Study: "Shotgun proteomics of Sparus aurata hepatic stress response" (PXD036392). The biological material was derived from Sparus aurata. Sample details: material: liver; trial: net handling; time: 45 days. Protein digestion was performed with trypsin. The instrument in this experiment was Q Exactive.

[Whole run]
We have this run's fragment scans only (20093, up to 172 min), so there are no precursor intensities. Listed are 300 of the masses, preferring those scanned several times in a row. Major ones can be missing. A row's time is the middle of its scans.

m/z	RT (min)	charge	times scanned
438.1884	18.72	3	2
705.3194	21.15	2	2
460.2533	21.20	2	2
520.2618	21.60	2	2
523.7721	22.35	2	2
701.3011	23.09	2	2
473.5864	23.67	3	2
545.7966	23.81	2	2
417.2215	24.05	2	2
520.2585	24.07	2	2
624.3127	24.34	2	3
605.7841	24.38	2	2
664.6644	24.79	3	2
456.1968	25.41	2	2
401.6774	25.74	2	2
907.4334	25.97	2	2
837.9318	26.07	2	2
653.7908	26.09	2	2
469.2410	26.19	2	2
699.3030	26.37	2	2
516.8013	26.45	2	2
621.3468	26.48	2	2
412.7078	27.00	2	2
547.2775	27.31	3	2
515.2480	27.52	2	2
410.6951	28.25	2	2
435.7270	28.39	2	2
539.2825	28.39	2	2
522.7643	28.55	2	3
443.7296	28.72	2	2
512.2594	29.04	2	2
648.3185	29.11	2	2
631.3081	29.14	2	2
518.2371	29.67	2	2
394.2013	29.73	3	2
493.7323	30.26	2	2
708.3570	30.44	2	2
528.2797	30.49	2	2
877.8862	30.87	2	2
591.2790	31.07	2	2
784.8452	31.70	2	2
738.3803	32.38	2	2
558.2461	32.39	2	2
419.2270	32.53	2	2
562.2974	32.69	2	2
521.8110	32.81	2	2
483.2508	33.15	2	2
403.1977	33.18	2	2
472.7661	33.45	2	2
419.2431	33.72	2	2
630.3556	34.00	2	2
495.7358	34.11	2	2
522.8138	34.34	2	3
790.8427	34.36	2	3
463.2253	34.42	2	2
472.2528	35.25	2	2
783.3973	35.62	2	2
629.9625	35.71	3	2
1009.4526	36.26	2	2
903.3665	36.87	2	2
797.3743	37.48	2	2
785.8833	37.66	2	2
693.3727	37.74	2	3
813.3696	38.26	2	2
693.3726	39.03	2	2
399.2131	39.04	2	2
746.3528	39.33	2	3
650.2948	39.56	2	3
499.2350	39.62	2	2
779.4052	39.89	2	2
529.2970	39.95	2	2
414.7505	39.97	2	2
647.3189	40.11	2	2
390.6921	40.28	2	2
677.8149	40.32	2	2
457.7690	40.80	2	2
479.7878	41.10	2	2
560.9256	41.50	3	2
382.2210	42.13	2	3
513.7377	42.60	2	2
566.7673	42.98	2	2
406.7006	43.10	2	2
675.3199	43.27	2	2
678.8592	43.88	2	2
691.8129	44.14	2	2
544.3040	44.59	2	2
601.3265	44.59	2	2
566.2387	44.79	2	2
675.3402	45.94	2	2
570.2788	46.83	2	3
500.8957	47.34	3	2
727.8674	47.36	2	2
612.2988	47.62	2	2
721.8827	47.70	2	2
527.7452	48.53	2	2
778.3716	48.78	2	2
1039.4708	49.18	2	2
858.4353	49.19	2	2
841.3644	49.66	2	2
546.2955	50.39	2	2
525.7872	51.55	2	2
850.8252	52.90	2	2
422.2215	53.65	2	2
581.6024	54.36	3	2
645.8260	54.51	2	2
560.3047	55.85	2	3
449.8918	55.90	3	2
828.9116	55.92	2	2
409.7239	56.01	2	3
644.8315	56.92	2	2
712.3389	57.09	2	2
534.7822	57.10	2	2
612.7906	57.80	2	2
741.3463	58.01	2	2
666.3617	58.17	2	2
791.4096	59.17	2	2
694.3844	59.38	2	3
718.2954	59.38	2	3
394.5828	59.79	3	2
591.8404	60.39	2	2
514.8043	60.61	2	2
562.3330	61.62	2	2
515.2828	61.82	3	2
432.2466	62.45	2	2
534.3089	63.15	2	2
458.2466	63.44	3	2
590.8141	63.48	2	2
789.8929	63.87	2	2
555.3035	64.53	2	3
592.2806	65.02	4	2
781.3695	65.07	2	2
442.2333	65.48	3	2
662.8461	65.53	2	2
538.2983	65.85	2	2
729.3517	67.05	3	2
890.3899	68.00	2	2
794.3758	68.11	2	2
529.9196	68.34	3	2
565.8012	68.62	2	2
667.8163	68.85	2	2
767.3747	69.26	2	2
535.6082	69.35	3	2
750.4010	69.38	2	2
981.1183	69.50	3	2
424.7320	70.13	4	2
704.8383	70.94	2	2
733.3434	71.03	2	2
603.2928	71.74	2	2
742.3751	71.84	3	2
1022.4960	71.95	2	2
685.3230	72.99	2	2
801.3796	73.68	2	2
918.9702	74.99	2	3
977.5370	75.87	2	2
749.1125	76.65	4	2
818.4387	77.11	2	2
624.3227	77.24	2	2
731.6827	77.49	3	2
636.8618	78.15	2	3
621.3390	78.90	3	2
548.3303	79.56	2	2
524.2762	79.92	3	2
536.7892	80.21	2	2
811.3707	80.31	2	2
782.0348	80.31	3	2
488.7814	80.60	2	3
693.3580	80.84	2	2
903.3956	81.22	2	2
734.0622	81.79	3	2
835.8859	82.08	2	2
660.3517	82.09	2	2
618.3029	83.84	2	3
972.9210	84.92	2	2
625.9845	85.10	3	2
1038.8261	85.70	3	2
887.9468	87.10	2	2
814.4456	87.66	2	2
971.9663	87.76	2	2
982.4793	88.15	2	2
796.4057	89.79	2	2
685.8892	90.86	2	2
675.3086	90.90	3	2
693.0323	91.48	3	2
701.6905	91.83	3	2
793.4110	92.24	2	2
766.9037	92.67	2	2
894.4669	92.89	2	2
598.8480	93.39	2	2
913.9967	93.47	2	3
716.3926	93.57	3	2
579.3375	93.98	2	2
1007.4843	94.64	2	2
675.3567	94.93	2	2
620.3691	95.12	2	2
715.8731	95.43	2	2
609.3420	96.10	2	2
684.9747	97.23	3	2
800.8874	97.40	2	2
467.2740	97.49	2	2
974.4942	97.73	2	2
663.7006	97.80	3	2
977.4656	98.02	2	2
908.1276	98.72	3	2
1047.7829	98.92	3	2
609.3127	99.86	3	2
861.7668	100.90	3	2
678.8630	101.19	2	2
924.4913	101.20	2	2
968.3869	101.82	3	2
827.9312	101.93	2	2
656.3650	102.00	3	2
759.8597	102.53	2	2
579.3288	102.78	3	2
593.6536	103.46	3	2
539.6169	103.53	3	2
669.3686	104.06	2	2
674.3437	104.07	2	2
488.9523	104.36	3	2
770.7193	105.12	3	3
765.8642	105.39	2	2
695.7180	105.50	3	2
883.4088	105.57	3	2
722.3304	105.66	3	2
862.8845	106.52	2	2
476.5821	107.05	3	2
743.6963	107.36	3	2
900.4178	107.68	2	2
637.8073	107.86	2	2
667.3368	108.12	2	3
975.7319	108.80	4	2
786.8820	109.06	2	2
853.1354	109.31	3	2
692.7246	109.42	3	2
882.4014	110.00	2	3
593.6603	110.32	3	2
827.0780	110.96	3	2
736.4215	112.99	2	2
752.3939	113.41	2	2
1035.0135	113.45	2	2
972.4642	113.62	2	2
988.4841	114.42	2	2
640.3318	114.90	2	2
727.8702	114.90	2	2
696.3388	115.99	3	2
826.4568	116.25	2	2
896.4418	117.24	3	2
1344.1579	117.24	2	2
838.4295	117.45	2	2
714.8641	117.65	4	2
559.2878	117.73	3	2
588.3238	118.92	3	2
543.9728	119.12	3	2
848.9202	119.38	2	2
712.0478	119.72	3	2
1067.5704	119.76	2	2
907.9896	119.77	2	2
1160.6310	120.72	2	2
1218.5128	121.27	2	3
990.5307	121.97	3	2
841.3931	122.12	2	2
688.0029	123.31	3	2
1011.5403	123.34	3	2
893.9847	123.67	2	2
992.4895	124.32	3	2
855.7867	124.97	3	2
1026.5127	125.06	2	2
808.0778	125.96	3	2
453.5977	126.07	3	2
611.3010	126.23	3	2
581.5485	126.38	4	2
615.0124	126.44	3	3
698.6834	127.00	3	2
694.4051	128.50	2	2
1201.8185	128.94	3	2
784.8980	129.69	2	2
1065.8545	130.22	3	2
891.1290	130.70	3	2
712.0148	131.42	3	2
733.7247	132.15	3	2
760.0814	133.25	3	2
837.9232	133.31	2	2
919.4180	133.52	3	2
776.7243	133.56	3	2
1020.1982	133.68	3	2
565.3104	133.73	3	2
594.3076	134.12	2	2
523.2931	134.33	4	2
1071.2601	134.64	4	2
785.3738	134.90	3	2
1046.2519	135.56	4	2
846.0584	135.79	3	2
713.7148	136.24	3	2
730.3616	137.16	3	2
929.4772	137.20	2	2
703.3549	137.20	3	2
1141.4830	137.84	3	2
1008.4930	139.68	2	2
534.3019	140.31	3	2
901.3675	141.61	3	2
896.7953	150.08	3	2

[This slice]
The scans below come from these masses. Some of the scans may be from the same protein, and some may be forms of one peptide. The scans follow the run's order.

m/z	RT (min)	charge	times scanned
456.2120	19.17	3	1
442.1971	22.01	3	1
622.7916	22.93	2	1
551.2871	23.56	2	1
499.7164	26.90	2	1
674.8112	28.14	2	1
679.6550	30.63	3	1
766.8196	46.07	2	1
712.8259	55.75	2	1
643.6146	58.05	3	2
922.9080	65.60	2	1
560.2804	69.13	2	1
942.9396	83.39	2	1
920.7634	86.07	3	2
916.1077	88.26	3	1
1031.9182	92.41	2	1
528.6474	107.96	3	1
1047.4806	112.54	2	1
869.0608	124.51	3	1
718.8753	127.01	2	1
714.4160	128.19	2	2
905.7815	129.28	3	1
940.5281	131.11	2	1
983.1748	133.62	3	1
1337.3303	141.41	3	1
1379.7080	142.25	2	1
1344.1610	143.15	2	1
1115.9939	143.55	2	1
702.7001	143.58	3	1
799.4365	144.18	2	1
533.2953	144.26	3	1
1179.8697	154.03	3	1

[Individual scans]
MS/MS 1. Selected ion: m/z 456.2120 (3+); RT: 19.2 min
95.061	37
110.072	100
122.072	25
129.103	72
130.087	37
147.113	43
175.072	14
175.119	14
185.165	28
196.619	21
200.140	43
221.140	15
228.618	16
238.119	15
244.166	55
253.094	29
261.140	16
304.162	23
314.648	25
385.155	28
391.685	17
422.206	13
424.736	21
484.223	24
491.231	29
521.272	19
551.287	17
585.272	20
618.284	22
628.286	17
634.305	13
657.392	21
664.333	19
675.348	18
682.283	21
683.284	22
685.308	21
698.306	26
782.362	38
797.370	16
Candidates, best first: no reliable match

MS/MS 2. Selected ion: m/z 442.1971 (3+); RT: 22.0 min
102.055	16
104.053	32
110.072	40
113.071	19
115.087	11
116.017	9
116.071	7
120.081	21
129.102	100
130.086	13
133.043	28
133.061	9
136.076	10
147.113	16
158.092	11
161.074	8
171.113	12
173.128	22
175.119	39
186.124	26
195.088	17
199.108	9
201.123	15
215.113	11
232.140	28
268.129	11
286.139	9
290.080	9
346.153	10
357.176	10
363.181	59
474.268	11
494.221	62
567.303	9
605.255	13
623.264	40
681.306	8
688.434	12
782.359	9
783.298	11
Candidates, best first: {"GKPTSAC[Carbamidomethyl]EMMGR": 0.98}
Protein: a variant or close relative of UDP-glucuronosyltransferase (LOC115582280, A0A671U414)
Ions assigned:
102.055	16	imm(E)
104.053	32	imm(M)
110.072	40	?
113.071	19	?
115.087	11	?
116.017	9	?
116.071	7	?
120.081	21	?
129.102	100	?
130.086	13	?
133.043	28	imm(C(cam))
133.061	9	?
136.076	10	?
147.113	16	?
158.092	11	y1-NH3
161.074	8	?
171.113	12	internal PT-CO
173.128	22	?
175.119	39	y1
186.124	26	b2
195.088	17	?
199.108	9	internal PT
201.123	15	?
215.113	11	y2-NH3
232.140	28	y2
268.129	11	internal PTS-H2O
286.139	9	internal PTS
290.080	9	internal C[Carbamidomethyl]E
346.153	10	y3-NH3
357.176	10	internal PTSA
363.181	59	y3
474.268	11	?
494.221	62	y4
567.303	9	?
605.255	13	y5-H2O
623.264	40	y5
681.306	8	?
688.434	12	?
782.359	9	?
783.298	11	y6

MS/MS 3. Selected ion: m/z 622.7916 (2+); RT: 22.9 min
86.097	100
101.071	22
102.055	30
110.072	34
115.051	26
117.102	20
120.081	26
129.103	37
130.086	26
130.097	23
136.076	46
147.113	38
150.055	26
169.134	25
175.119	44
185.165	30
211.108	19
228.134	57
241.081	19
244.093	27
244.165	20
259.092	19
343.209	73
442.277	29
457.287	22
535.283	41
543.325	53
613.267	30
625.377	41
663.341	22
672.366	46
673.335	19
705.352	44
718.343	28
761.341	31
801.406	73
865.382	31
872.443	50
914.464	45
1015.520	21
Candidates, best first: {"GGEEAEETVPAR": 0.99}
Protein: AFG3-like AAA ATPase 1 (afg3l1, A0A671U686)
Ions assigned:
86.097	100	?
101.071	22	?
102.055	30	imm(E)
110.072	34	?
115.051	26	b2
117.102	20	?
120.081	26	?
129.103	37	?
130.086	26	?
130.097	23	?
136.076	46	?
147.113	38	?
150.055	26	?
169.134	25	?
175.119	44	y1
185.165	30	?
211.108	19	?
228.134	57	?
241.081	19	?
244.093	27	b3
244.165	20	?
259.092	19	?
343.209	73	y3
442.277	29	y4
457.287	22	?
535.283	41	?
543.325	53	y5
613.267	30	?
625.377	41	?
663.341	22	?
672.366	46	y6
673.335	19	?
705.352	44	?
718.343	28	?
761.341	31	?
801.406	73	y7
865.382	31	?
872.443	50	y8
914.464	45	?
1015.520	21	?

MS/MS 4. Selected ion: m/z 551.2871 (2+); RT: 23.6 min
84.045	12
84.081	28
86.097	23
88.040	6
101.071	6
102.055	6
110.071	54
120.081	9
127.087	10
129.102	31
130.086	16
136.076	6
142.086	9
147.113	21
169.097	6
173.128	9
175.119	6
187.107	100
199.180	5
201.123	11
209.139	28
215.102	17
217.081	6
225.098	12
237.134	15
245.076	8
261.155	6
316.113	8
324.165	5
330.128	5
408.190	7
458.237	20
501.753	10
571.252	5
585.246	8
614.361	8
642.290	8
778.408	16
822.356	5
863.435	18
Candidates, best first: {"VSHFQDQLK": 0.98}
Protein: Butyrophilin subfamily 1 member A1-like (LOC115583264, A0A671UH47)
Ions assigned:
84.045	12	imm(Q-NH3)
84.081	28	imm(K-NH3)
86.097	23	imm(L/I)
88.040	6	imm(D)
101.071	6	imm(Q)
102.055	6	?
110.071	54	imm(H)
120.081	9	imm(F)
127.087	10	?
129.102	31	y1-H2O
130.086	16	y1-NH3
136.076	6	?
142.086	9	?
147.113	21	y1
169.097	6	b2-H2O
173.128	9	?
175.119	6	?
187.107	100	b2
199.180	5	?
201.123	11	?
209.139	28	?
215.102	17	?
217.081	6	?
225.098	12	internal SH
237.134	15	?
245.076	8	?
261.155	6	?
316.113	8	?
324.165	5	b3
330.128	5	?
408.190	7	?
458.237	20	y7 2+
501.753	10	y8 2+
571.252	5	?
585.246	8	?
614.361	8	?
642.290	8	?
778.408	16	y6
822.356	5	?
863.435	18	?
Further peaks fit a co-eluting peptide: DVDEAYM[Oxidation]NK/2 at m/z 550.73, with b2 215.102, y2 261.155, b3 330.128, y3 408.190, y4 571.252, y5 642.290

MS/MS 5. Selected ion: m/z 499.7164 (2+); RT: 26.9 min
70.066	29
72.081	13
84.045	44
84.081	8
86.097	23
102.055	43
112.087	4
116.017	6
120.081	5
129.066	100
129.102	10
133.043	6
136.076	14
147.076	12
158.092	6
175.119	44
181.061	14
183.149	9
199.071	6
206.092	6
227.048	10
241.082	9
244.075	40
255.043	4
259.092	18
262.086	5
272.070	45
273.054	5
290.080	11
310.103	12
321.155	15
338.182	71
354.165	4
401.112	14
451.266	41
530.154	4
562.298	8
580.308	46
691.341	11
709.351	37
Candidates, best first: {"EC[Carbamidomethyl]EEIYR": 0.99}
Protein: Fibrinogen beta chain (fgb, A0A671UJ46)
Ions assigned:
70.066	29	?
72.081	13	?
84.045	44	imm(E-H2O)
84.081	8	?
86.097	23	imm(L/I)
102.055	43	a1
112.087	4	imm(R-NH3)
116.017	6	?
120.081	5	?
129.066	100	?
129.102	10	?
133.043	6	imm(C(cam))
136.076	14	imm(Y)
147.076	12	?
158.092	6	y1-NH3
175.119	44	y1
181.061	14	?
183.149	9	?
199.071	6	?
206.092	6	?
227.048	10	?
241.082	9	internal EE-H2O
244.075	40	?
255.043	4	?
259.092	18	internal EE
262.086	5	a2
272.070	45	b2-H2O
273.054	5	?
290.080	11	b2
310.103	12	?
321.155	15	y2-NH3
338.182	71	y2
354.165	4	?
401.112	14	b3-H2O
451.266	41	y3
530.154	4	b4-H2O
562.298	8	y4-H2O
580.308	46	y4
691.341	11	y5-H2O
709.351	37	y5

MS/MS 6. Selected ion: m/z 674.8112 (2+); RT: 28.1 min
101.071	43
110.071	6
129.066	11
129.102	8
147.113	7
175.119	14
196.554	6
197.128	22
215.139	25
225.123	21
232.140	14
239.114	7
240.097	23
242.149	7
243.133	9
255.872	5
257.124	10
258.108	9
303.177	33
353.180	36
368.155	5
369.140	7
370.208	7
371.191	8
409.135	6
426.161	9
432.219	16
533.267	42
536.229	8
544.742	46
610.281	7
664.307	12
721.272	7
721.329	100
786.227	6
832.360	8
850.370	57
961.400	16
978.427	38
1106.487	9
Candidates, best first: {"ELQQEGMTEAGR": 0.99}
Protein: Hexose-6-phosphate dehydrogenase/glucose 1-dehydrogenase (H6PD, A0A671WC99)
Ions assigned:
101.071	43	imm(Q)
110.071	6	?
129.066	11	internal AG
129.102	8	?
147.113	7	?
175.119	14	y1
196.554	6	?
197.128	22	?
215.139	25	a2
225.123	21	b2-H2O
232.140	14	y2
239.114	7	?
240.097	23	internal QE-H2O
242.149	7	internal LQ
243.133	9	b2
255.872	5	?
257.124	10	internal QQ
258.108	9	internal QE
303.177	33	y3
353.180	36	b3-H2O
368.155	5	?
369.140	7	?
370.208	7	internal LQQ
371.191	8	b3
409.135	6	?
426.161	9	?
432.219	16	y4
533.267	42	y5
536.229	8	?
544.742	46	y10-H2O 2+
610.281	7	?
664.307	12	y6
721.272	7	?
721.329	100	y7
786.227	6	?
832.360	8	y8-H2O
850.370	57	y8
961.400	16	y9-NH3
978.427	38	y9
1106.487	9	y10

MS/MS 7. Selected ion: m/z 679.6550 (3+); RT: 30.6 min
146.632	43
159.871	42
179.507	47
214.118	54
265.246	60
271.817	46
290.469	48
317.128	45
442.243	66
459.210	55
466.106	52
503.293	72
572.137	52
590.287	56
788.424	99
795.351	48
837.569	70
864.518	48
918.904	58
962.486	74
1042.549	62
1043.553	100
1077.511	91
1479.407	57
Candidates, best first: {"TTTASAGNQQDSSGEVQSLR": 0.90}
Protein: Coronin (coro1a, A0A671Y936)
Ions assigned:
146.632	43	?
159.871	42	?
179.507	47	?
214.118	54	?
265.246	60	?
271.817	46	?
290.469	48	?
317.128	45	?
442.243	66	?
459.210	55	?
466.106	52	?
503.293	72	y4
572.137	52	?
590.287	56	?
788.424	99	y7
795.351	48	?
837.569	70	?
864.518	48	?
918.904	58	?
962.486	74	y9
1042.549	62	?
1043.553	100	?
1077.511	91	y10
1479.407	57	?

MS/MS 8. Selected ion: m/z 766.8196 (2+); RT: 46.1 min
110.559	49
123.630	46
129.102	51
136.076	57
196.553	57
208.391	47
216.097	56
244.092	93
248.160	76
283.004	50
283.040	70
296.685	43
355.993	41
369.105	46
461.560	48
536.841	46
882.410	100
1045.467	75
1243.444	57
Candidates, best first: {"NEDEYNNC[Carbamidomethyl]FVTK": 0.90}
Protein: RNA helicase (MOV10, A0A671X2L5)
Ions assigned:
110.559	49	?
123.630	46	?
129.102	51	y1-H2O
136.076	57	imm(Y)
196.553	57	?
208.391	47	?
216.097	56	a2
244.092	93	b2
248.160	76	y2
283.004	50	?
283.040	70	?
296.685	43	?
355.993	41	?
369.105	46	?
461.560	48	?
536.841	46	?
882.410	100	y7
1045.467	75	y8
1243.444	57	?

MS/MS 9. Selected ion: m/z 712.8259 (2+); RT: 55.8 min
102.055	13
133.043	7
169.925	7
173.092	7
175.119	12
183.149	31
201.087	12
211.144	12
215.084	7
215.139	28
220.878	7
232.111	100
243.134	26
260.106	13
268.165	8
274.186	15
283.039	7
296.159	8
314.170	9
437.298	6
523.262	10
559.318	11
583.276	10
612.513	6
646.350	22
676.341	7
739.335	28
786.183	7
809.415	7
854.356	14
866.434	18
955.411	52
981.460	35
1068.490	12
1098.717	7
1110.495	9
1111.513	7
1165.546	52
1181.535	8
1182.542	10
Candidates, best first: {"C[Carbamidomethyl]VPLTDSESNFR": 0.99}
Protein: Hexose-6-phosphate dehydrogenase/glucose 1-dehydrogenase (H6PD, A0A671WC99)
Ions assigned:
102.055	13	imm(E)
133.043	7	a1
169.925	7	?
173.092	7	?
175.119	12	y1
183.149	31	internal PL-CO
201.087	12	?
211.144	12	internal PL
215.084	7	?
215.139	28	internal LT
220.878	7	?
232.111	100	a2
243.134	26	?
260.106	13	b2
268.165	8	?
274.186	15	?
283.039	7	?
296.159	8	?
314.170	9	?
437.298	6	?
523.262	10	y4
559.318	11	?
583.276	10	y10 2+
612.513	6	?
646.350	22	?
676.341	7	?
739.335	28	y6
786.183	7	?
809.415	7	?
854.356	14	y7
866.434	18	?
955.411	52	y8
981.460	35	?
1068.490	12	y9
1098.717	7	?
1110.495	9	?
1111.513	7	?
1165.546	52	y10
1181.535	8	?
1182.542	10	?

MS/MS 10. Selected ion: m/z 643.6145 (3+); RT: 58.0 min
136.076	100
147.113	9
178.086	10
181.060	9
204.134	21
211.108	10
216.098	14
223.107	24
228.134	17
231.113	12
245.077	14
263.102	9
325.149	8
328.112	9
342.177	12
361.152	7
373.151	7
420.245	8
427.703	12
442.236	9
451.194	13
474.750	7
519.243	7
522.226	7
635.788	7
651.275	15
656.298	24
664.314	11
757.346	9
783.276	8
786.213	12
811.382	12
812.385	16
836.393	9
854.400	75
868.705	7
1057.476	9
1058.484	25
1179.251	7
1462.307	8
Candidates, best first: {"YSQFDETGFPTHDAEGK": 0.90}
Protein: Cysteine--tRNA ligase, cytoplasmic (CARS1, A0A671X7I1)
Ions assigned:
136.076	100	imm(Y)
147.113	9	y1
178.086	10	?
181.060	9	?
204.134	21	y2
211.108	10	?
216.098	14	internal SQ
223.107	24	a2
228.134	17	?
231.113	12	?
245.077	14	internal DE
263.102	9	internal FD
325.149	8	?
328.112	9	?
342.177	12	?
361.152	7	b3-H2O
373.151	7	?
420.245	8	?
427.703	12	y8 2+
442.236	9	?
451.194	13	internal PTHD
474.750	7	?
519.243	7	y5
522.226	7	internal PTHDA
635.788	7	y12-H2O 2+
651.275	15	internal PTHDAE
656.298	24	y6
664.314	11	?
757.346	9	y7
783.276	8	?
786.213	12	?
811.382	12	?
812.385	16	?
836.393	9	y8-H2O
854.400	75	y8
868.705	7	?
1057.476	9	?
1058.484	25	y10
1179.251	7	?
1462.307	8	?

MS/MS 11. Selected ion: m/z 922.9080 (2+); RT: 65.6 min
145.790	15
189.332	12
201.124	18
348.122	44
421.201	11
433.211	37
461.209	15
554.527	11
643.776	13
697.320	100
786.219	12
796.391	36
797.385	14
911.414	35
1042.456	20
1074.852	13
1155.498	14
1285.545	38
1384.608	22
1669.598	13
Candidates, best first: {"MTDIVDQMDVPQHC[Carbamidomethyl]R": 0.99}
Protein: Phytanoyl-CoA dioxygenase domain-containing protein 1 (PHYHD1, A0A671W6S3)
Ions assigned:
145.790	15	?
189.332	12	?
201.124	18	?
348.122	44	b3
421.201	11	?
433.211	37	a4
461.209	15	b4
554.527	11	?
643.776	13	?
697.320	100	y5
786.219	12	?
796.391	36	y6
797.385	14	?
911.414	35	y7
1042.456	20	y8
1074.852	13	?
1155.498	14	?
1285.545	38	y10
1384.608	22	y11
1669.598	13	?

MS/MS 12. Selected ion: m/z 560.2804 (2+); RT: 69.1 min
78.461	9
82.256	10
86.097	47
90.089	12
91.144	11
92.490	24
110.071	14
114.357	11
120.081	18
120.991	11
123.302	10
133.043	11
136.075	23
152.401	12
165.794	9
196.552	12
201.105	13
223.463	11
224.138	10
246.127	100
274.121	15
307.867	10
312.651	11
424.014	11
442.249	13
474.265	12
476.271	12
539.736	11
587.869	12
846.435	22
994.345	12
Candidates, best first: {"C[Carbamidomethyl]IPC[Carbamidomethyl]LDTIK": 0.90}
Protein: 60 kDa heat shock protein, mitochondrial (HSPD1, A0A671YK64)
Ions assigned:
78.461	9	?
82.256	10	?
86.097	47	imm(L/I)
90.089	12	?
91.144	11	?
92.490	24	?
110.071	14	?
114.357	11	?
120.081	18	?
120.991	11	?
123.302	10	?
133.043	11	a1
136.075	23	?
152.401	12	?
165.794	9	?
196.552	12	?
201.105	13	?
223.463	11	?
224.138	10	?
246.127	100	a2
274.121	15	b2
307.867	10	?
312.651	11	?
424.014	11	?
442.249	13	?
474.265	12	?
476.271	12	y4
539.736	11	?
587.869	12	?
846.435	22	y7
994.345	12	?

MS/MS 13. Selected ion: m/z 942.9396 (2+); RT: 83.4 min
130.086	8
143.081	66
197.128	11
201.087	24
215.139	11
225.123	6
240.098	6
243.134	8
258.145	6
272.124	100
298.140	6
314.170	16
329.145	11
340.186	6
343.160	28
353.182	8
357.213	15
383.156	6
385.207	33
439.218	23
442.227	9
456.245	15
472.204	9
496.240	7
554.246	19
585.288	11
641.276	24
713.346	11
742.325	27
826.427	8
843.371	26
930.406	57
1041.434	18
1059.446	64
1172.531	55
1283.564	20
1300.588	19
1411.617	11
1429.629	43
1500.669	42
Candidates, best first: {"AAEIAEQLESTTSDYEK": 0.99}
Protein: 60 kDa heat shock protein, mitochondrial (HSPD1, A0A671YK64)
Ions assigned:
130.086	8	y1-NH3
143.081	66	b2
197.128	11	?
201.087	24	internal AE
215.139	11	internal EI-CO
225.123	6	internal EI-H2O
240.098	6	?
243.134	8	internal EI
258.145	6	y2-H2O
272.124	100	b3
298.140	6	?
314.170	16	internal AEI
329.145	11	internal AEQ
340.186	6	?
343.160	28	?
353.182	8	?
357.213	15	a4
383.156	6	?
385.207	33	b4
439.218	23	y3
442.227	9	internal IAEQ
456.245	15	b5
472.204	9	?
496.240	7	?
554.246	19	y4
585.288	11	b6
641.276	24	y5
713.346	11	b7
742.325	27	y6
826.427	8	b8
843.371	26	y7
930.406	57	y8
1041.434	18	y9-H2O
1059.446	64	y9
1172.531	55	y10
1283.564	20	y11-NH3
1300.588	19	y11
1411.617	11	y12-H2O
1429.629	43	y12
1500.669	42	y13

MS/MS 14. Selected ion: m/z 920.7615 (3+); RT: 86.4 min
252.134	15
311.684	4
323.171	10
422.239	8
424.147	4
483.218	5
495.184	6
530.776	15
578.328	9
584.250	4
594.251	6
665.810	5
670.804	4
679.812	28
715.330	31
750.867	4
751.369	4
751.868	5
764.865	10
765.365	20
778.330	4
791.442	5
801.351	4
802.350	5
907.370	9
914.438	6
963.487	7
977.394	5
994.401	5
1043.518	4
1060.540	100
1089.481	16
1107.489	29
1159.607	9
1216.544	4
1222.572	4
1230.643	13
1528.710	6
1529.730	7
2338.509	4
Candidates, best first: no peptide assigned

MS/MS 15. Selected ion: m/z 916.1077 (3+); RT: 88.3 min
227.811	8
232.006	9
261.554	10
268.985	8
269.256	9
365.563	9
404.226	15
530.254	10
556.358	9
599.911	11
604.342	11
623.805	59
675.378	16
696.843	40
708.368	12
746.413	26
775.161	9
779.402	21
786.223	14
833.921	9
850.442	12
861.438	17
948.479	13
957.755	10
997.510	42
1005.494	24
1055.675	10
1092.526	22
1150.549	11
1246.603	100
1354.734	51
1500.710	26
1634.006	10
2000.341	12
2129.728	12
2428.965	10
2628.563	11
Candidates, best first: {"LASGEHIAAFC[Carbamidomethyl]LTEPGSGSDAASIQTR": 0.99}
Protein: Complex I assembly factor ACAD9, mitochondrial (ACAD9, A0A671WD65)
Ions assigned:
227.811	8	?
232.006	9	?
261.554	10	?
268.985	8	?
269.256	9	?
365.563	9	?
404.226	15	y3
530.254	10	?
556.358	9	?
599.911	11	?
604.342	11	y5
623.805	59	y13 2+
675.378	16	y6
696.843	40	?
708.368	12	b7
746.413	26	y7
775.161	9	?
779.402	21	b8
786.223	14	?
833.921	9	?
850.442	12	b9
861.438	17	y8
948.479	13	y9
957.755	10	?
997.510	42	b10
1005.494	24	y10
1055.675	10	?
1092.526	22	y11
1150.549	11	?
1246.603	100	y13
1354.734	51	?
1500.710	26	b14
1634.006	10	?
2000.341	12	?
2129.728	12	?
2428.965	10	?
2628.563	11	?

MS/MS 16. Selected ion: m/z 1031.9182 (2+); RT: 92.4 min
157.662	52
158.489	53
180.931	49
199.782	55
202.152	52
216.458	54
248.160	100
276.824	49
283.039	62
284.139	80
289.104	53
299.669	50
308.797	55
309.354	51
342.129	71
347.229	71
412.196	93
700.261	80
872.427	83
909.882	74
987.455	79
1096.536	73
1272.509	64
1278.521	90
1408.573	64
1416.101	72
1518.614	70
Candidates, best first: {"[Acetyl]-SDPWQEC[Carbamidomethyl]MDHC[Carbamidomethyl]VEVTK": 0.90}
Protein: Inositol-1-monophosphatase (IMPA1, A0A671WDT3)
Ions assigned:
157.662	52	?
158.489	53	?
180.931	49	?
199.782	55	?
202.152	52	?
216.458	54	?
248.160	100	y2
276.824	49	?
283.039	62	?
284.139	80	?
289.104	53	?
299.669	50	?
308.797	55	?
309.354	51	?
342.129	71	b3
347.229	71	y3
412.196	93	internal PWQ
700.261	80	?
872.427	83	y7
909.882	74	y14 2+
987.455	79	y8
1096.536	73	?
1272.509	64	?
1278.521	90	y10
1408.573	64	?
1416.101	72	?
1518.614	70	?

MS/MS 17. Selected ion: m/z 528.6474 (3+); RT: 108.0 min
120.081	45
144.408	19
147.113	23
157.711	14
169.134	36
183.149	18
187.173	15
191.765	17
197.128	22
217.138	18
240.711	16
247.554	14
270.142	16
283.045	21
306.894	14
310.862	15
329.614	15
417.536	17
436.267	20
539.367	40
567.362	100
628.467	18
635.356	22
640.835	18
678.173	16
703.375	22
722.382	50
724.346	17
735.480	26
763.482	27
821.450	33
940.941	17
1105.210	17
Candidates, best first: {"RIPSLPVVSFNIGGK": 0.90}
Protein: Cathepsin D-like (napsa, A0A671WI31)
Ions assigned:
120.081	45	imm(F)
144.408	19	?
147.113	23	y1
157.711	14	?
169.134	36	internal PV-CO
183.149	18	?
187.173	15	?
191.765	17	?
197.128	22	internal PV
217.138	18	?
240.711	16	?
247.554	14	?
270.142	16	?
283.045	21	?
306.894	14	?
310.862	15	?
329.614	15	?
417.536	17	?
436.267	20	b4-H2O
539.367	40	a5
567.362	100	b5
628.467	18	?
635.356	22	y6
640.835	18	?
678.173	16	?
703.375	22	?
722.382	50	y7
724.346	17	?
735.480	26	?
763.482	27	b7
821.450	33	y8
940.941	17	?
1105.210	17	?

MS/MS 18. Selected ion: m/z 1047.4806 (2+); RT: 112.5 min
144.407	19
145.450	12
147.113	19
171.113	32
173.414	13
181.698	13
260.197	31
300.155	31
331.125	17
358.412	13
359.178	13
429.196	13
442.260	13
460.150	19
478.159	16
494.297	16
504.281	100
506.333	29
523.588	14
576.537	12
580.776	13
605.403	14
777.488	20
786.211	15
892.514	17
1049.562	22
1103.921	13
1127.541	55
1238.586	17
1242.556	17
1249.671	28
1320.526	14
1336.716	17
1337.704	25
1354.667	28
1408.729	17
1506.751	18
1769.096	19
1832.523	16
Candidates, best first: {"DSQM[Oxidation]YVVQPDTFYPPYK": 0.90}
Protein: Fibrinogen beta chain (fgb, A0A671UJ46)
Ions assigned:
144.407	19	?
145.450	12	?
147.113	19	y1
171.113	32	?
173.414	13	?
181.698	13	?
260.197	31	?
300.155	31	?
331.125	17	b3
358.412	13	?
359.178	13	?
429.196	13	?
442.260	13	?
460.150	19	b4-H2O
478.159	16	b4
494.297	16	?
504.281	100	y4
506.333	29	?
523.588	14	?
576.537	12	?
580.776	13	?
605.403	14	?
777.488	20	?
786.211	15	?
892.514	17	?
1049.562	22	?
1103.921	13	?
1127.541	55	y9
1238.586	17	?
1242.556	17	?
1249.671	28	?
1320.526	14	?
1336.716	17	?
1337.704	25	?
1354.667	28	y11
1408.729	17	?
1506.751	18	?
1769.096	19	?
1832.523	16	?
Further peaks fit a co-eluting peptide: AVEVEASASSLNTNDVFVLK/2 at m/z 1047.04, with b2 171.113, y2 260.197, b3 300.155, y4 506.333, y5 605.403, y9 1049.562, y11 1249.671, y12 1336.716

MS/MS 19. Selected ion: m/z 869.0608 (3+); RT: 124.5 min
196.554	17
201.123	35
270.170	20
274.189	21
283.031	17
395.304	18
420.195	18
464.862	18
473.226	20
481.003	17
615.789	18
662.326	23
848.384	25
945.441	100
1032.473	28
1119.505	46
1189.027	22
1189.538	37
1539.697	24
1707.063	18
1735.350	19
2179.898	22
Candidates, best first: {"EVPGLGFDHNFC[Carbamidomethyl]LSSPGEAWTER": 0.90}
Protein: Aldose 1-epimerase (GALM, A0A671WL13)
Ions assigned:
196.554	17	?
201.123	35	a2
270.170	20	?
274.189	21	?
283.031	17	?
395.304	18	?
420.195	18	?
464.862	18	?
473.226	20	y8 2+
481.003	17	?
615.789	18	?
662.326	23	y5
848.384	25	y7
945.441	100	y8
1032.473	28	y9
1119.505	46	y10
1189.027	22	y21 2+
1189.538	37	y21 2+ 13C
1539.697	24	y13
1707.063	18	?
1735.350	19	?
2179.898	22	?

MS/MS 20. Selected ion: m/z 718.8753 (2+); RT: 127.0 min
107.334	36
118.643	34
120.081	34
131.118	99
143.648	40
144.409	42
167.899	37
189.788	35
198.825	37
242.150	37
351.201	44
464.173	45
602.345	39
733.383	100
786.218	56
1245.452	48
Candidates, best first: {"LQFTDVPGDIFGK": 0.90}
Protein: Glucose-6-phosphate 1-dehydrogenase (G6PD, A0A671XWC8)
Ions assigned:
107.334	36	?
118.643	34	?
120.081	34	imm(F)
131.118	99	?
143.648	40	?
144.409	42	?
167.899	37	?
189.788	35	?
198.825	37	?
242.150	37	b2
351.201	44	y3
464.173	45	?
602.345	39	?
733.383	100	y7
786.218	56	?
1245.452	48	?

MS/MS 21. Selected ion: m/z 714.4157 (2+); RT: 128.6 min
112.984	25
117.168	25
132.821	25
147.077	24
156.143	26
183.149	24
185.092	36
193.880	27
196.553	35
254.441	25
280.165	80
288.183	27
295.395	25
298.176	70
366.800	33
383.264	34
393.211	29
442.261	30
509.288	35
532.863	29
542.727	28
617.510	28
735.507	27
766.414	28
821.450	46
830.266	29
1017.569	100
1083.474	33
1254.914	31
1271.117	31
Candidates, best first: {"IPSLPVVSFNIGGK": 0.60}
Protein: Cathepsin D-like (napsa, A0A671WI31), if the peptide is right
Ions assigned:
112.984	25	?
117.168	25	?
132.821	25	?
147.077	24	?
156.143	26	?
183.149	24	a2
185.092	36	?
193.880	27	?
196.553	35	?
254.441	25	?
280.165	80	b3-H2O
288.183	27	?
295.395	25	?
298.176	70	b3
366.800	33	?
383.264	34	?
393.211	29	?
442.261	30	?
509.288	35	y10 2+
532.863	29	?
542.727	28	?
617.510	28	?
735.507	27	?
766.414	28	?
821.450	46	y8
830.266	29	?
1017.569	100	y10
1083.474	33	?
1254.914	31	?
1271.117	31	?

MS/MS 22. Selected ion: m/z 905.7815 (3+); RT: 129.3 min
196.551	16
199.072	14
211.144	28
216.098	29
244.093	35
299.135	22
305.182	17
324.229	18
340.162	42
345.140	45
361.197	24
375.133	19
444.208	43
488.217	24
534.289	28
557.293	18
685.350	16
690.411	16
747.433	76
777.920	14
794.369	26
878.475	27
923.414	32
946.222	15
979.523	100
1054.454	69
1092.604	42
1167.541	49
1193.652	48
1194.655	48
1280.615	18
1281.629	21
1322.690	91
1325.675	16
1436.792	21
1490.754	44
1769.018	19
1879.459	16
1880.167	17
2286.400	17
Candidates, best first: {"TNEVIQSNPNQPLLIMEMETGASAK": 0.99}
Protein: Alanine--tRNA ligase (AARS, A0A671VHR4)
Ions assigned:
196.551	16	?
199.072	14	b2-NH3
211.144	28	?
216.098	29	b2
244.093	35	?
299.135	22	internal SNP
305.182	17	y3
324.229	18	internal PLL
340.162	42	internal PNQ
345.140	45	b3
361.197	24	?
375.133	19	?
444.208	43	b4
488.217	24	?
534.289	28	y6
557.293	18	b5
685.350	16	b6
690.411	16	?
747.433	76	?
777.920	14	?
794.369	26	y8
878.475	27	?
923.414	32	y9
946.222	15	?
979.523	100	?
1054.454	69	y10
1092.604	42	?
1167.541	49	y11
1193.652	48	?
1194.655	48	?
1280.615	18	y12
1281.629	21	y12 13C
1322.690	91	?
1325.675	16	?
1436.792	21	?
1490.754	44	y14
1769.018	19	?
1879.459	16	?
1880.167	17	?
2286.400	17	?
Further peaks fit a co-eluting peptide: GGEMIETLTMGSTTLIR/2 at m/z 905.46, with b3 244.093, b4 375.133, b5 488.217, y6 690.411, y7 747.433, y8 878.475, y9 979.523, y10 1092.604, y11 1193.652, y12 1322.690

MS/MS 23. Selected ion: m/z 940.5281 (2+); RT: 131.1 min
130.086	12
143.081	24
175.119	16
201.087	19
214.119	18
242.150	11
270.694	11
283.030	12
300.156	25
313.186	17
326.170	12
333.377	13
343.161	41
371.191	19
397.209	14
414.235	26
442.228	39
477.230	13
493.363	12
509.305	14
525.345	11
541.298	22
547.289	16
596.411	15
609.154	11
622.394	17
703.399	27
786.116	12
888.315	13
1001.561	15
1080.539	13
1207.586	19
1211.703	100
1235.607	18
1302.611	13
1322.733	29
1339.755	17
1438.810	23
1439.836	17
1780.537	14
Candidates, best first: {"AAAEVVQPLAQVLLENSK": 0.99}
Protein: Cysteine--tRNA ligase, cytoplasmic (CARS1, A0A671X7I1)
Ions assigned:
130.086	12	y1-NH3
143.081	24	b2
175.119	16	?
201.087	19	internal AE
214.119	18	b3
242.150	11	?
270.694	11	?
283.030	12	?
300.156	25	internal AEV
313.186	17	internal LAQ
326.170	12	?
333.377	13	?
343.161	41	b4
371.191	19	internal AAEV
397.209	14	?
414.235	26	a5
442.228	39	b5
477.230	13	y4
493.363	12	?
509.305	14	internal PLAQV
525.345	11	?
541.298	22	b6
547.289	16	?
596.411	15	?
609.154	11	?
622.394	17	internal PLAQVL
703.399	27	y6
786.116	12	?
888.315	13	?
1001.561	15	y9
1080.539	13	?
1207.586	19	?
1211.703	100	y11
1235.607	18	?
1302.611	13	?
1322.733	29	y12-NH3
1339.755	17	y12
1438.810	23	?
1439.836	17	?
1780.537	14	?

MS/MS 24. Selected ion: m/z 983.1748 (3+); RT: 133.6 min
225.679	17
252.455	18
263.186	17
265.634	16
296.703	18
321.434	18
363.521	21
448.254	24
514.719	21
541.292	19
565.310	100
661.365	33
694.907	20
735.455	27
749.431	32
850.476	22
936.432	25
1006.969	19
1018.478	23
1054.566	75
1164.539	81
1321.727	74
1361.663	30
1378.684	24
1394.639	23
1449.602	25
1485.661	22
Candidates, best first: {"FTPPPGVTEEELDLTPAVGFTAIPSPHK": 0.60}
Protein: Cytochrome P450 2K1-like (LOC115574775, A0A671YLX0), if the peptide is right
Ions assigned:
225.679	17	?
252.455	18	?
263.186	17	?
265.634	16	?
296.703	18	?
321.434	18	?
363.521	21	?
448.254	24	internal PPPGV
514.719	21	?
541.292	19	?
565.310	100	y5
661.365	33	y13 2+
694.907	20	?
735.455	27	?
749.431	32	y7
850.476	22	y8
936.432	25	?
1006.969	19	?
1018.478	23	?
1054.566	75	y10
1164.539	81	?
1321.727	74	y13
1361.663	30	?
1378.684	24	?
1394.639	23	b13-H2O
1449.602	25	?
1485.661	22	?

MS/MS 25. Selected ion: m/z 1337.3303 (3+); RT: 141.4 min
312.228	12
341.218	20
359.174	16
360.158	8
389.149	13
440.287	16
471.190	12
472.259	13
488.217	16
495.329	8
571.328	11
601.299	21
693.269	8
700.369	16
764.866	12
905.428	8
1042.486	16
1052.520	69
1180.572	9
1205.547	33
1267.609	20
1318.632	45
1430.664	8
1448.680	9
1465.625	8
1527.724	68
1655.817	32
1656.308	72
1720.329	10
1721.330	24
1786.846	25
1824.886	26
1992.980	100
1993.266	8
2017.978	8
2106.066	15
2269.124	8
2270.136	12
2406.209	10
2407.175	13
Candidates, best first: {"VLVQMEPSESYEVIHYIPAPSLPYSQPGSC[Carbamidomethyl]YTLVR": 0.90}
Protein: Coatomer subunit gamma (COPG2, A0A671Z1E9)
Ions assigned:
312.228	12	b3
341.218	20	internal LVQ
359.174	16	internal VQM
360.158	8	?
389.149	13	internal QME
440.287	16	b4
471.190	12	?
472.259	13	internal LVQM
488.217	16	internal VQME
495.329	8	?
571.328	11	b5
601.299	21	?
693.269	8	internal PSESYE
700.369	16	b6
764.866	12	?
905.428	8	?
1042.486	16	?
1052.520	69	y9
1180.572	9	y10
1205.547	33	?
1267.609	20	y11
1318.632	45	?
1430.664	8	y12
1448.680	9	?
1465.625	8	?
1527.724	68	y13
1655.817	32	y29 2+
1656.308	72	y29 2+ 13C
1720.329	10	y30 2+
1721.330	24	?
1786.846	25	?
1824.886	26	y16
1992.980	100	y18
1993.266	8	?
2017.978	8	b17
2106.066	15	y19
2269.124	8	y20
2270.136	12	y20 13C
2406.209	10	y21
2407.175	13	?

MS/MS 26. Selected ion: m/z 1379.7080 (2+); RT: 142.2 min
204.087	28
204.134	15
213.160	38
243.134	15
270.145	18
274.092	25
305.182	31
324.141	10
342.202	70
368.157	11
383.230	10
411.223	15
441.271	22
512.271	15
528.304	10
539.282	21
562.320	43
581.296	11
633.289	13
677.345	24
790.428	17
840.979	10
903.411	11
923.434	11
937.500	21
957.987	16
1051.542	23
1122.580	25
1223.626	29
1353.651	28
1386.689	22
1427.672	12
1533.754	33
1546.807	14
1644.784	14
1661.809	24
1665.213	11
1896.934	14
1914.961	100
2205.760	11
Candidates, best first: {"VLEVSTSQPGVQFYTANFLDGSITGK": 0.90}
Protein: Aldose 1-epimerase (GALM, A0A671WL13)
Ions assigned:
204.087	28	?
204.134	15	y2
213.160	38	b2
243.134	15	internal LE
270.145	18	?
274.092	25	?
305.182	31	y3
324.141	10	?
342.202	70	b3
368.157	11	?
383.230	10	?
411.223	15	?
441.271	22	b4
512.271	15	?
528.304	10	b5
539.282	21	?
562.320	43	y6
581.296	11	?
633.289	13	?
677.345	24	y7
790.428	17	y8
840.979	10	?
903.411	11	?
923.434	11	?
937.500	21	y9
957.987	16	y18 2+
1051.542	23	y10
1122.580	25	y11
1223.626	29	y12
1353.651	28	?
1386.689	22	y13
1427.672	12	?
1533.754	33	y14
1546.807	14	?
1644.784	14	y15-NH3
1661.809	24	y15
1665.213	11	?
1896.934	14	y18-H2O
1914.961	100	y18
2205.760	11	?

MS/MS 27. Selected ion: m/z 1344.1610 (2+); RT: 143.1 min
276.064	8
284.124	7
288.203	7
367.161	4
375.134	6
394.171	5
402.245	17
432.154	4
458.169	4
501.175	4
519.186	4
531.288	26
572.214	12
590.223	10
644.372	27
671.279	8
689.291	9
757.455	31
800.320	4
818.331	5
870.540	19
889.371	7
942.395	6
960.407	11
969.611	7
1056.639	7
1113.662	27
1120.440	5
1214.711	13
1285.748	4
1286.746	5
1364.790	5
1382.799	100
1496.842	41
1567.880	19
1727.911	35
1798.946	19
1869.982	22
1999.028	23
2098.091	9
Candidates, best first: {"DC[Carbamidomethyl]VGSAVEAAC[Carbamidomethyl]ANPATGSVILLENLR": 0.99}
Protein: Phosphoglycerate kinase (PGK2, A0A671UGW5)
Ions assigned:
276.064	8	b2
284.124	7	?
288.203	7	y2
367.161	4	?
375.134	6	b3
394.171	5	?
402.245	17	y3
432.154	4	b4
458.169	4	?
501.175	4	b5-H2O
519.186	4	b5
531.288	26	y4
572.214	12	b6-H2O
590.223	10	b6
644.372	27	y5
671.279	8	b7-H2O
689.291	9	b7
757.455	31	y6
800.320	4	b8-H2O
818.331	5	b8
870.540	19	y7
889.371	7	b9
942.395	6	b10-H2O
960.407	11	b10
969.611	7	y8
1056.639	7	y9
1113.662	27	y10
1120.440	5	b11
1214.711	13	y11
1285.748	4	y12
1286.746	5	y12 13C
1364.790	5	y13-H2O
1382.799	100	y13
1496.842	41	y14
1567.880	19	y15
1727.911	35	y16
1798.946	19	y17
1869.982	22	y18
1999.028	23	y19
2098.091	9	y20

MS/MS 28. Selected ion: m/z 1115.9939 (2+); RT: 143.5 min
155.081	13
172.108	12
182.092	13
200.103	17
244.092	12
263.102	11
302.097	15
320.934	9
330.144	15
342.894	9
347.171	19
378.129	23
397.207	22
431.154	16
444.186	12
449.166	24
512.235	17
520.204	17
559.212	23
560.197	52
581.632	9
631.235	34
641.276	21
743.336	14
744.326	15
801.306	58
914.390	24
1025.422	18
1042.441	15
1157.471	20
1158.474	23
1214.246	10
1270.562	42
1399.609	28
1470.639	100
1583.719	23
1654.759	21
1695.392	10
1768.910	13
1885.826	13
Candidates, best first: {"QAFDDAIAELDQLC[Carbamidomethyl]EDSYK": 0.99}
Protein: a variant or close relative of Tyrosine 3-monooxygenase/tryptophan 5-monooxygenase activation protein beta (YWHAB, A0A671UQC4)
Ions assigned:
155.081	13	?
172.108	12	a2
182.092	13	b2-H2O
200.103	17	b2
244.092	12	internal DQ
263.102	11	internal FD
302.097	15	internal DDA
320.934	9	?
330.144	15	b3-NH3
342.894	9	?
347.171	19	b3
378.129	23	internal FDD
397.207	22	y3
431.154	16	?
444.186	12	b4-H2O
449.166	24	internal AFDD
512.235	17	y4
520.204	17	?
559.212	23	b5-H2O
560.197	52	b5-NH3
581.632	9	?
631.235	34	b6-NH3
641.276	21	y5
743.336	14	b7-H2O
744.326	15	?
801.306	58	y6
914.390	24	y7
1025.422	18	y8-NH3
1042.441	15	y8
1157.471	20	y9
1158.474	23	y9 13C
1214.246	10	?
1270.562	42	y10
1399.609	28	y11
1470.639	100	y12
1583.719	23	y13
1654.759	21	y14
1695.392	10	?
1768.910	13	?
1885.826	13	?

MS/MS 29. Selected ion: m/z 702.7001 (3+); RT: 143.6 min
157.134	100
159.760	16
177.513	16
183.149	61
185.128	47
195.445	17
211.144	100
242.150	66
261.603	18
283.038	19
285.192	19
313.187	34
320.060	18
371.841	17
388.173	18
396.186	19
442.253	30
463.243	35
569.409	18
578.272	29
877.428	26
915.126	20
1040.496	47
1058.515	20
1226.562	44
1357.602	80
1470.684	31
Candidates, best first: {"AIGALPLLMGEYWIDC[Carbamidomethyl]KR": 0.99}
Protein: Cathepsin D-like (napsa, A0A671WI31)
Ions assigned:
157.134	100	a2
159.760	16	?
177.513	16	?
183.149	61	internal LP-CO
185.128	47	b2
195.445	17	?
211.144	100	internal LP
242.150	66	b3
261.603	18	?
283.038	19	?
285.192	19	a4
313.187	34	b4
320.060	18	?
371.841	17	?
388.173	18	?
396.186	19	?
442.253	30	?
463.243	35	y3
569.409	18	?
578.272	29	y4
877.428	26	y6
915.126	20	?
1040.496	47	y7
1058.515	20	?
1226.562	44	y9
1357.602	80	y10
1470.684	31	y11

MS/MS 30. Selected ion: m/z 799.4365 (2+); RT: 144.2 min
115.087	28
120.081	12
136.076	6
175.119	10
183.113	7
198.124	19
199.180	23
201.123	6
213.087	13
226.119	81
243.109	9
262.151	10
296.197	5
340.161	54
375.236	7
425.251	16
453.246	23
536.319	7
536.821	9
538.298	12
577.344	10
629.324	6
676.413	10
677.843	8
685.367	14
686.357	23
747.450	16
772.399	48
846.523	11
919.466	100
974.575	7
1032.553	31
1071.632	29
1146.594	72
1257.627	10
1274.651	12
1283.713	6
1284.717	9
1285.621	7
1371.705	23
Candidates, best first: {"LLPQNIFSFYISR": 0.90}
Protein: Cathepsin D-like (napsa, A0A671WI31)
Ions assigned:
115.087	28	?
120.081	12	imm(F)
136.076	6	imm(Y)
175.119	10	y1
183.113	7	?
198.124	19	internal PQ-CO
199.180	23	a2
201.123	6	?
213.087	13	?
226.119	81	internal PQ
243.109	9	internal QN
262.151	10	y2
296.197	5	?
340.161	54	internal PQN
375.236	7	y3
425.251	16	?
453.246	23	internal LPQN
536.319	7	?
536.821	9	?
538.298	12	y4
577.344	10	?
629.324	6	?
676.413	10	?
677.843	8	y11-NH3 2+
685.367	14	y5
686.357	23	y11 2+
747.450	16	?
772.399	48	y6
846.523	11	?
919.466	100	y7
974.575	7	?
1032.553	31	y8
1071.632	29	?
1146.594	72	y9
1257.627	10	y10-NH3
1274.651	12	y10
1283.713	6	?
1284.717	9	?
1285.621	7	?
1371.705	23	y11
Further peaks fit a co-eluting peptide: VTLPDPGAVAVAAIFR/2 at m/z 798.96, with b2 201.123, y5 577.344, y6 676.413, y7 747.450, y8 846.523, y10 974.575, y11 1071.632, y13 1283.713

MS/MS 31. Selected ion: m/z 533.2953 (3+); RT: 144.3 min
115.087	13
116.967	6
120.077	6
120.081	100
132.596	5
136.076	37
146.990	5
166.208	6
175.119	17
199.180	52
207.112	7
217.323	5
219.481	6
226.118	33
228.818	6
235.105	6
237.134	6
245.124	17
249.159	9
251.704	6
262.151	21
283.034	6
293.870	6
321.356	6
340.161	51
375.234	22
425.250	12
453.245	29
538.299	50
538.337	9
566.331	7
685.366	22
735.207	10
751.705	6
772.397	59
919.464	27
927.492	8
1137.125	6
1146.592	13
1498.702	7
Same neutral mass as scan 30, at another charge and at about the same time. The peaks in common include scan 30's y1, y2, y3, y4, y5, y6, y7 and y9.
Candidates, best first: {"LLPQNIFSFYISR": 0.99}
Protein: Cathepsin D-like (napsa, A0A671WI31)
Ions assigned:
115.087	13	?
116.967	6	?
120.077	6	?
120.081	100	imm(F)
132.596	5	?
136.076	37	imm(Y)
146.990	5	?
166.208	6	?
175.119	17	y1
199.180	52	a2
207.112	7	?
217.323	5	?
219.481	6	?
226.118	33	internal PQ
228.818	6	?
235.105	6	?
237.134	6	?
245.124	17	y2-NH3
249.159	9	?
251.704	6	?
262.151	21	y2
283.034	6	?
293.870	6	?
321.356	6	?
340.161	51	internal PQN
375.234	22	y3
425.250	12	?
453.245	29	internal LPQN
538.299	50	y4
538.337	9	a5
566.331	7	b5
685.366	22	y5
735.207	10	?
751.705	6	?
772.397	59	y6
919.464	27	y7
927.492	8	?
1137.125	6	?
1146.592	13	y9
1498.702	7	?

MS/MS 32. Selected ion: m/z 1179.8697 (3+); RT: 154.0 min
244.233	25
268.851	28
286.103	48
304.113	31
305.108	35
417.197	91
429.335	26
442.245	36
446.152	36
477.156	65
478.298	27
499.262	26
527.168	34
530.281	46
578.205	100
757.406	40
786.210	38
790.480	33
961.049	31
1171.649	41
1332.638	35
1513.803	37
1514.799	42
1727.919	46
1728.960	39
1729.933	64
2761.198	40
Candidates, best first: {"DSTLIMQLLRDNLTLWTSENQGDEGETGDGDN": 0.90}
Protein: Tyrosine 3-monooxygenase/tryptophan 5-monooxygenase activation protein beta (YWHAB, A0A671UQC4)
Ions assigned:
244.233	25	?
268.851	28	?
286.103	48	b3-H2O
304.113	31	b3
305.108	35	y3
417.197	91	b4
429.335	26	?
442.245	36	?
446.152	36	?
477.156	65	y5
478.298	27	?
499.262	26	internal LRDN
527.168	34	?
530.281	46	b5
578.205	100	y6
757.406	40	b13 2+
786.210	38	?
790.480	33	?
961.049	31	?
1171.649	41	b10
1332.638	35	?
1513.803	37	b13
1514.799	42	b13 13C
1727.919	46	b15
1728.960	39	?
1729.933	64	?
2761.198	40	?

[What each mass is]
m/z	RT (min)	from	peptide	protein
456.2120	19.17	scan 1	unlabelled	-
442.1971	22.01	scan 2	GKPTSAC[Carbamidomethyl]EMMGR	a variant or close relative of UDP-glucuronosyltransferase (A0A671U414)
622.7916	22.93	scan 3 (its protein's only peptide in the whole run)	GGEEAEETVPAR	afg3l1 (rests on one peptide)
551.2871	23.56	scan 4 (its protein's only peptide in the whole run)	VSHFQDQLK	Butyrophilin subfamily 1 member A1-like (A0A671UH47) (rests on one peptide)
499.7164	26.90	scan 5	EC[Carbamidomethyl]EEIYR	fgb
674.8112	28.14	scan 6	ELQQEGMTEAGR	H6PD
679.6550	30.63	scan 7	TTTASAGNQQDSSGEVQSLR	coro1a
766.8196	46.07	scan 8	NEDEYNNC[Carbamidomethyl]FVTK	MOV10
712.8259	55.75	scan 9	C[Carbamidomethyl]VPLTDSESNFR	H6PD
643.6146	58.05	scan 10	YSQFDETGFPTHDAEGK	CARS1
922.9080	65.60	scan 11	MTDIVDQMDVPQHC[Carbamidomethyl]R	PHYHD1
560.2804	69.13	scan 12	C[Carbamidomethyl]IPC[Carbamidomethyl]LDTIK	HSPD1
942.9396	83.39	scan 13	AAEIAEQLESTTSDYEK	HSPD1
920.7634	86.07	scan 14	unlabelled	-
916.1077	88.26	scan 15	LASGEHIAAFC[Carbamidomethyl]LTEPGSGSDAASIQTR	ACAD9
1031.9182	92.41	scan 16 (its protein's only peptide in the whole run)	[Acetyl]-SDPWQEC[Carbamidomethyl]MDHC[Carbamidomethyl]VEVTK	IMPA1 (rests on one peptide)
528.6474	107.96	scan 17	RIPSLPVVSFNIGGK	napsa
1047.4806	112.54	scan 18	DSQM[Oxidation]YVVQPDTFYPPYK	fgb
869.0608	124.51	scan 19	EVPGLGFDHNFC[Carbamidomethyl]LSSPGEAWTER	GALM
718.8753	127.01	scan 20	LQFTDVPGDIFGK	G6PD
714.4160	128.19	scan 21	IPSLPVVSFNIGGK (uncertain)	napsa, if the peptide is right
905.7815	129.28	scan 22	TNEVIQSNPNQPLLIMEMETGASAK	AARS
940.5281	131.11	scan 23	AAAEVVQPLAQVLLENSK	CARS1
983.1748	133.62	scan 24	FTPPPGVTEEELDLTPAVGFTAIPSPHK (uncertain)	Cytochrome P450 2K1-like (A0A671YLX0), if the peptide is right
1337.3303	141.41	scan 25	VLVQMEPSESYEVIHYIPAPSLPYSQPGSC[Carbamidomethyl]YTLVR	COPG2
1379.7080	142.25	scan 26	VLEVSTSQPGVQFYTANFLDGSITGK	GALM
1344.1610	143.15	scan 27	DC[Carbamidomethyl]VGSAVEAAC[Carbamidomethyl]ANPATGSVILLENLR	PGK2
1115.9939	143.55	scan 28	QAFDDAIAELDQLC[Carbamidomethyl]EDSYK	a variant or close relative of YWHAB
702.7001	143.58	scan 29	AIGALPLLMGEYWIDC[Carbamidomethyl]KR	napsa
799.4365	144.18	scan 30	LLPQNIFSFYISR	napsa
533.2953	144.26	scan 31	LLPQNIFSFYISR	napsa
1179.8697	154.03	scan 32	DSTLIMQLLRDNLTLWTSENQGDEGETGDGDN	YWHAB

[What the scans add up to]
- Scans 5 and 18: 2 peptides of Fibrinogen beta chain (fgb, A0A671UJ46). These scans cover residues 242-248 and 253-269 of its 493 residues.
- Scans 6 and 9: 2 peptides of Hexose-6-phosphate dehydrogenase/glucose 1-dehydrogenase (H6PD, A0A671WC99). These scans cover residues 132-143 and 618-629 of its 786 residues.
- Scans 10 and 23: 2 peptides of Cysteine--tRNA ligase, cytoplasmic (CARS1, A0A671X7I1). These scans cover residues 246-263 and 768-784 of its 816 residues.
- Scans 12 and 13: 2 peptides of 60 kDa heat shock protein, mitochondrial (HSPD1, A0A671YK64). These scans cover residues 371-387 and 447-455 of its 579 residues.
- Scans 17, 29, 30 and 31: 3 peptides of Cathepsin D-like (napsa, A0A671WI31). These scans cover residues 210-222 and 301-332 of its 397 residues. Scan 21 may belong here too.
- Scans 19 and 26: 2 peptides of Aldose 1-epimerase (GALM, A0A671WL13). These scans cover residues 235-257 and 270-295 of its 344 residues.
- Scans 28 and 32: 2 peptides of Tyrosine 3-monooxygenase/tryptophan 5-monooxygenase activation protein beta (YWHAB, A0A671UQC4) or of its close relatives.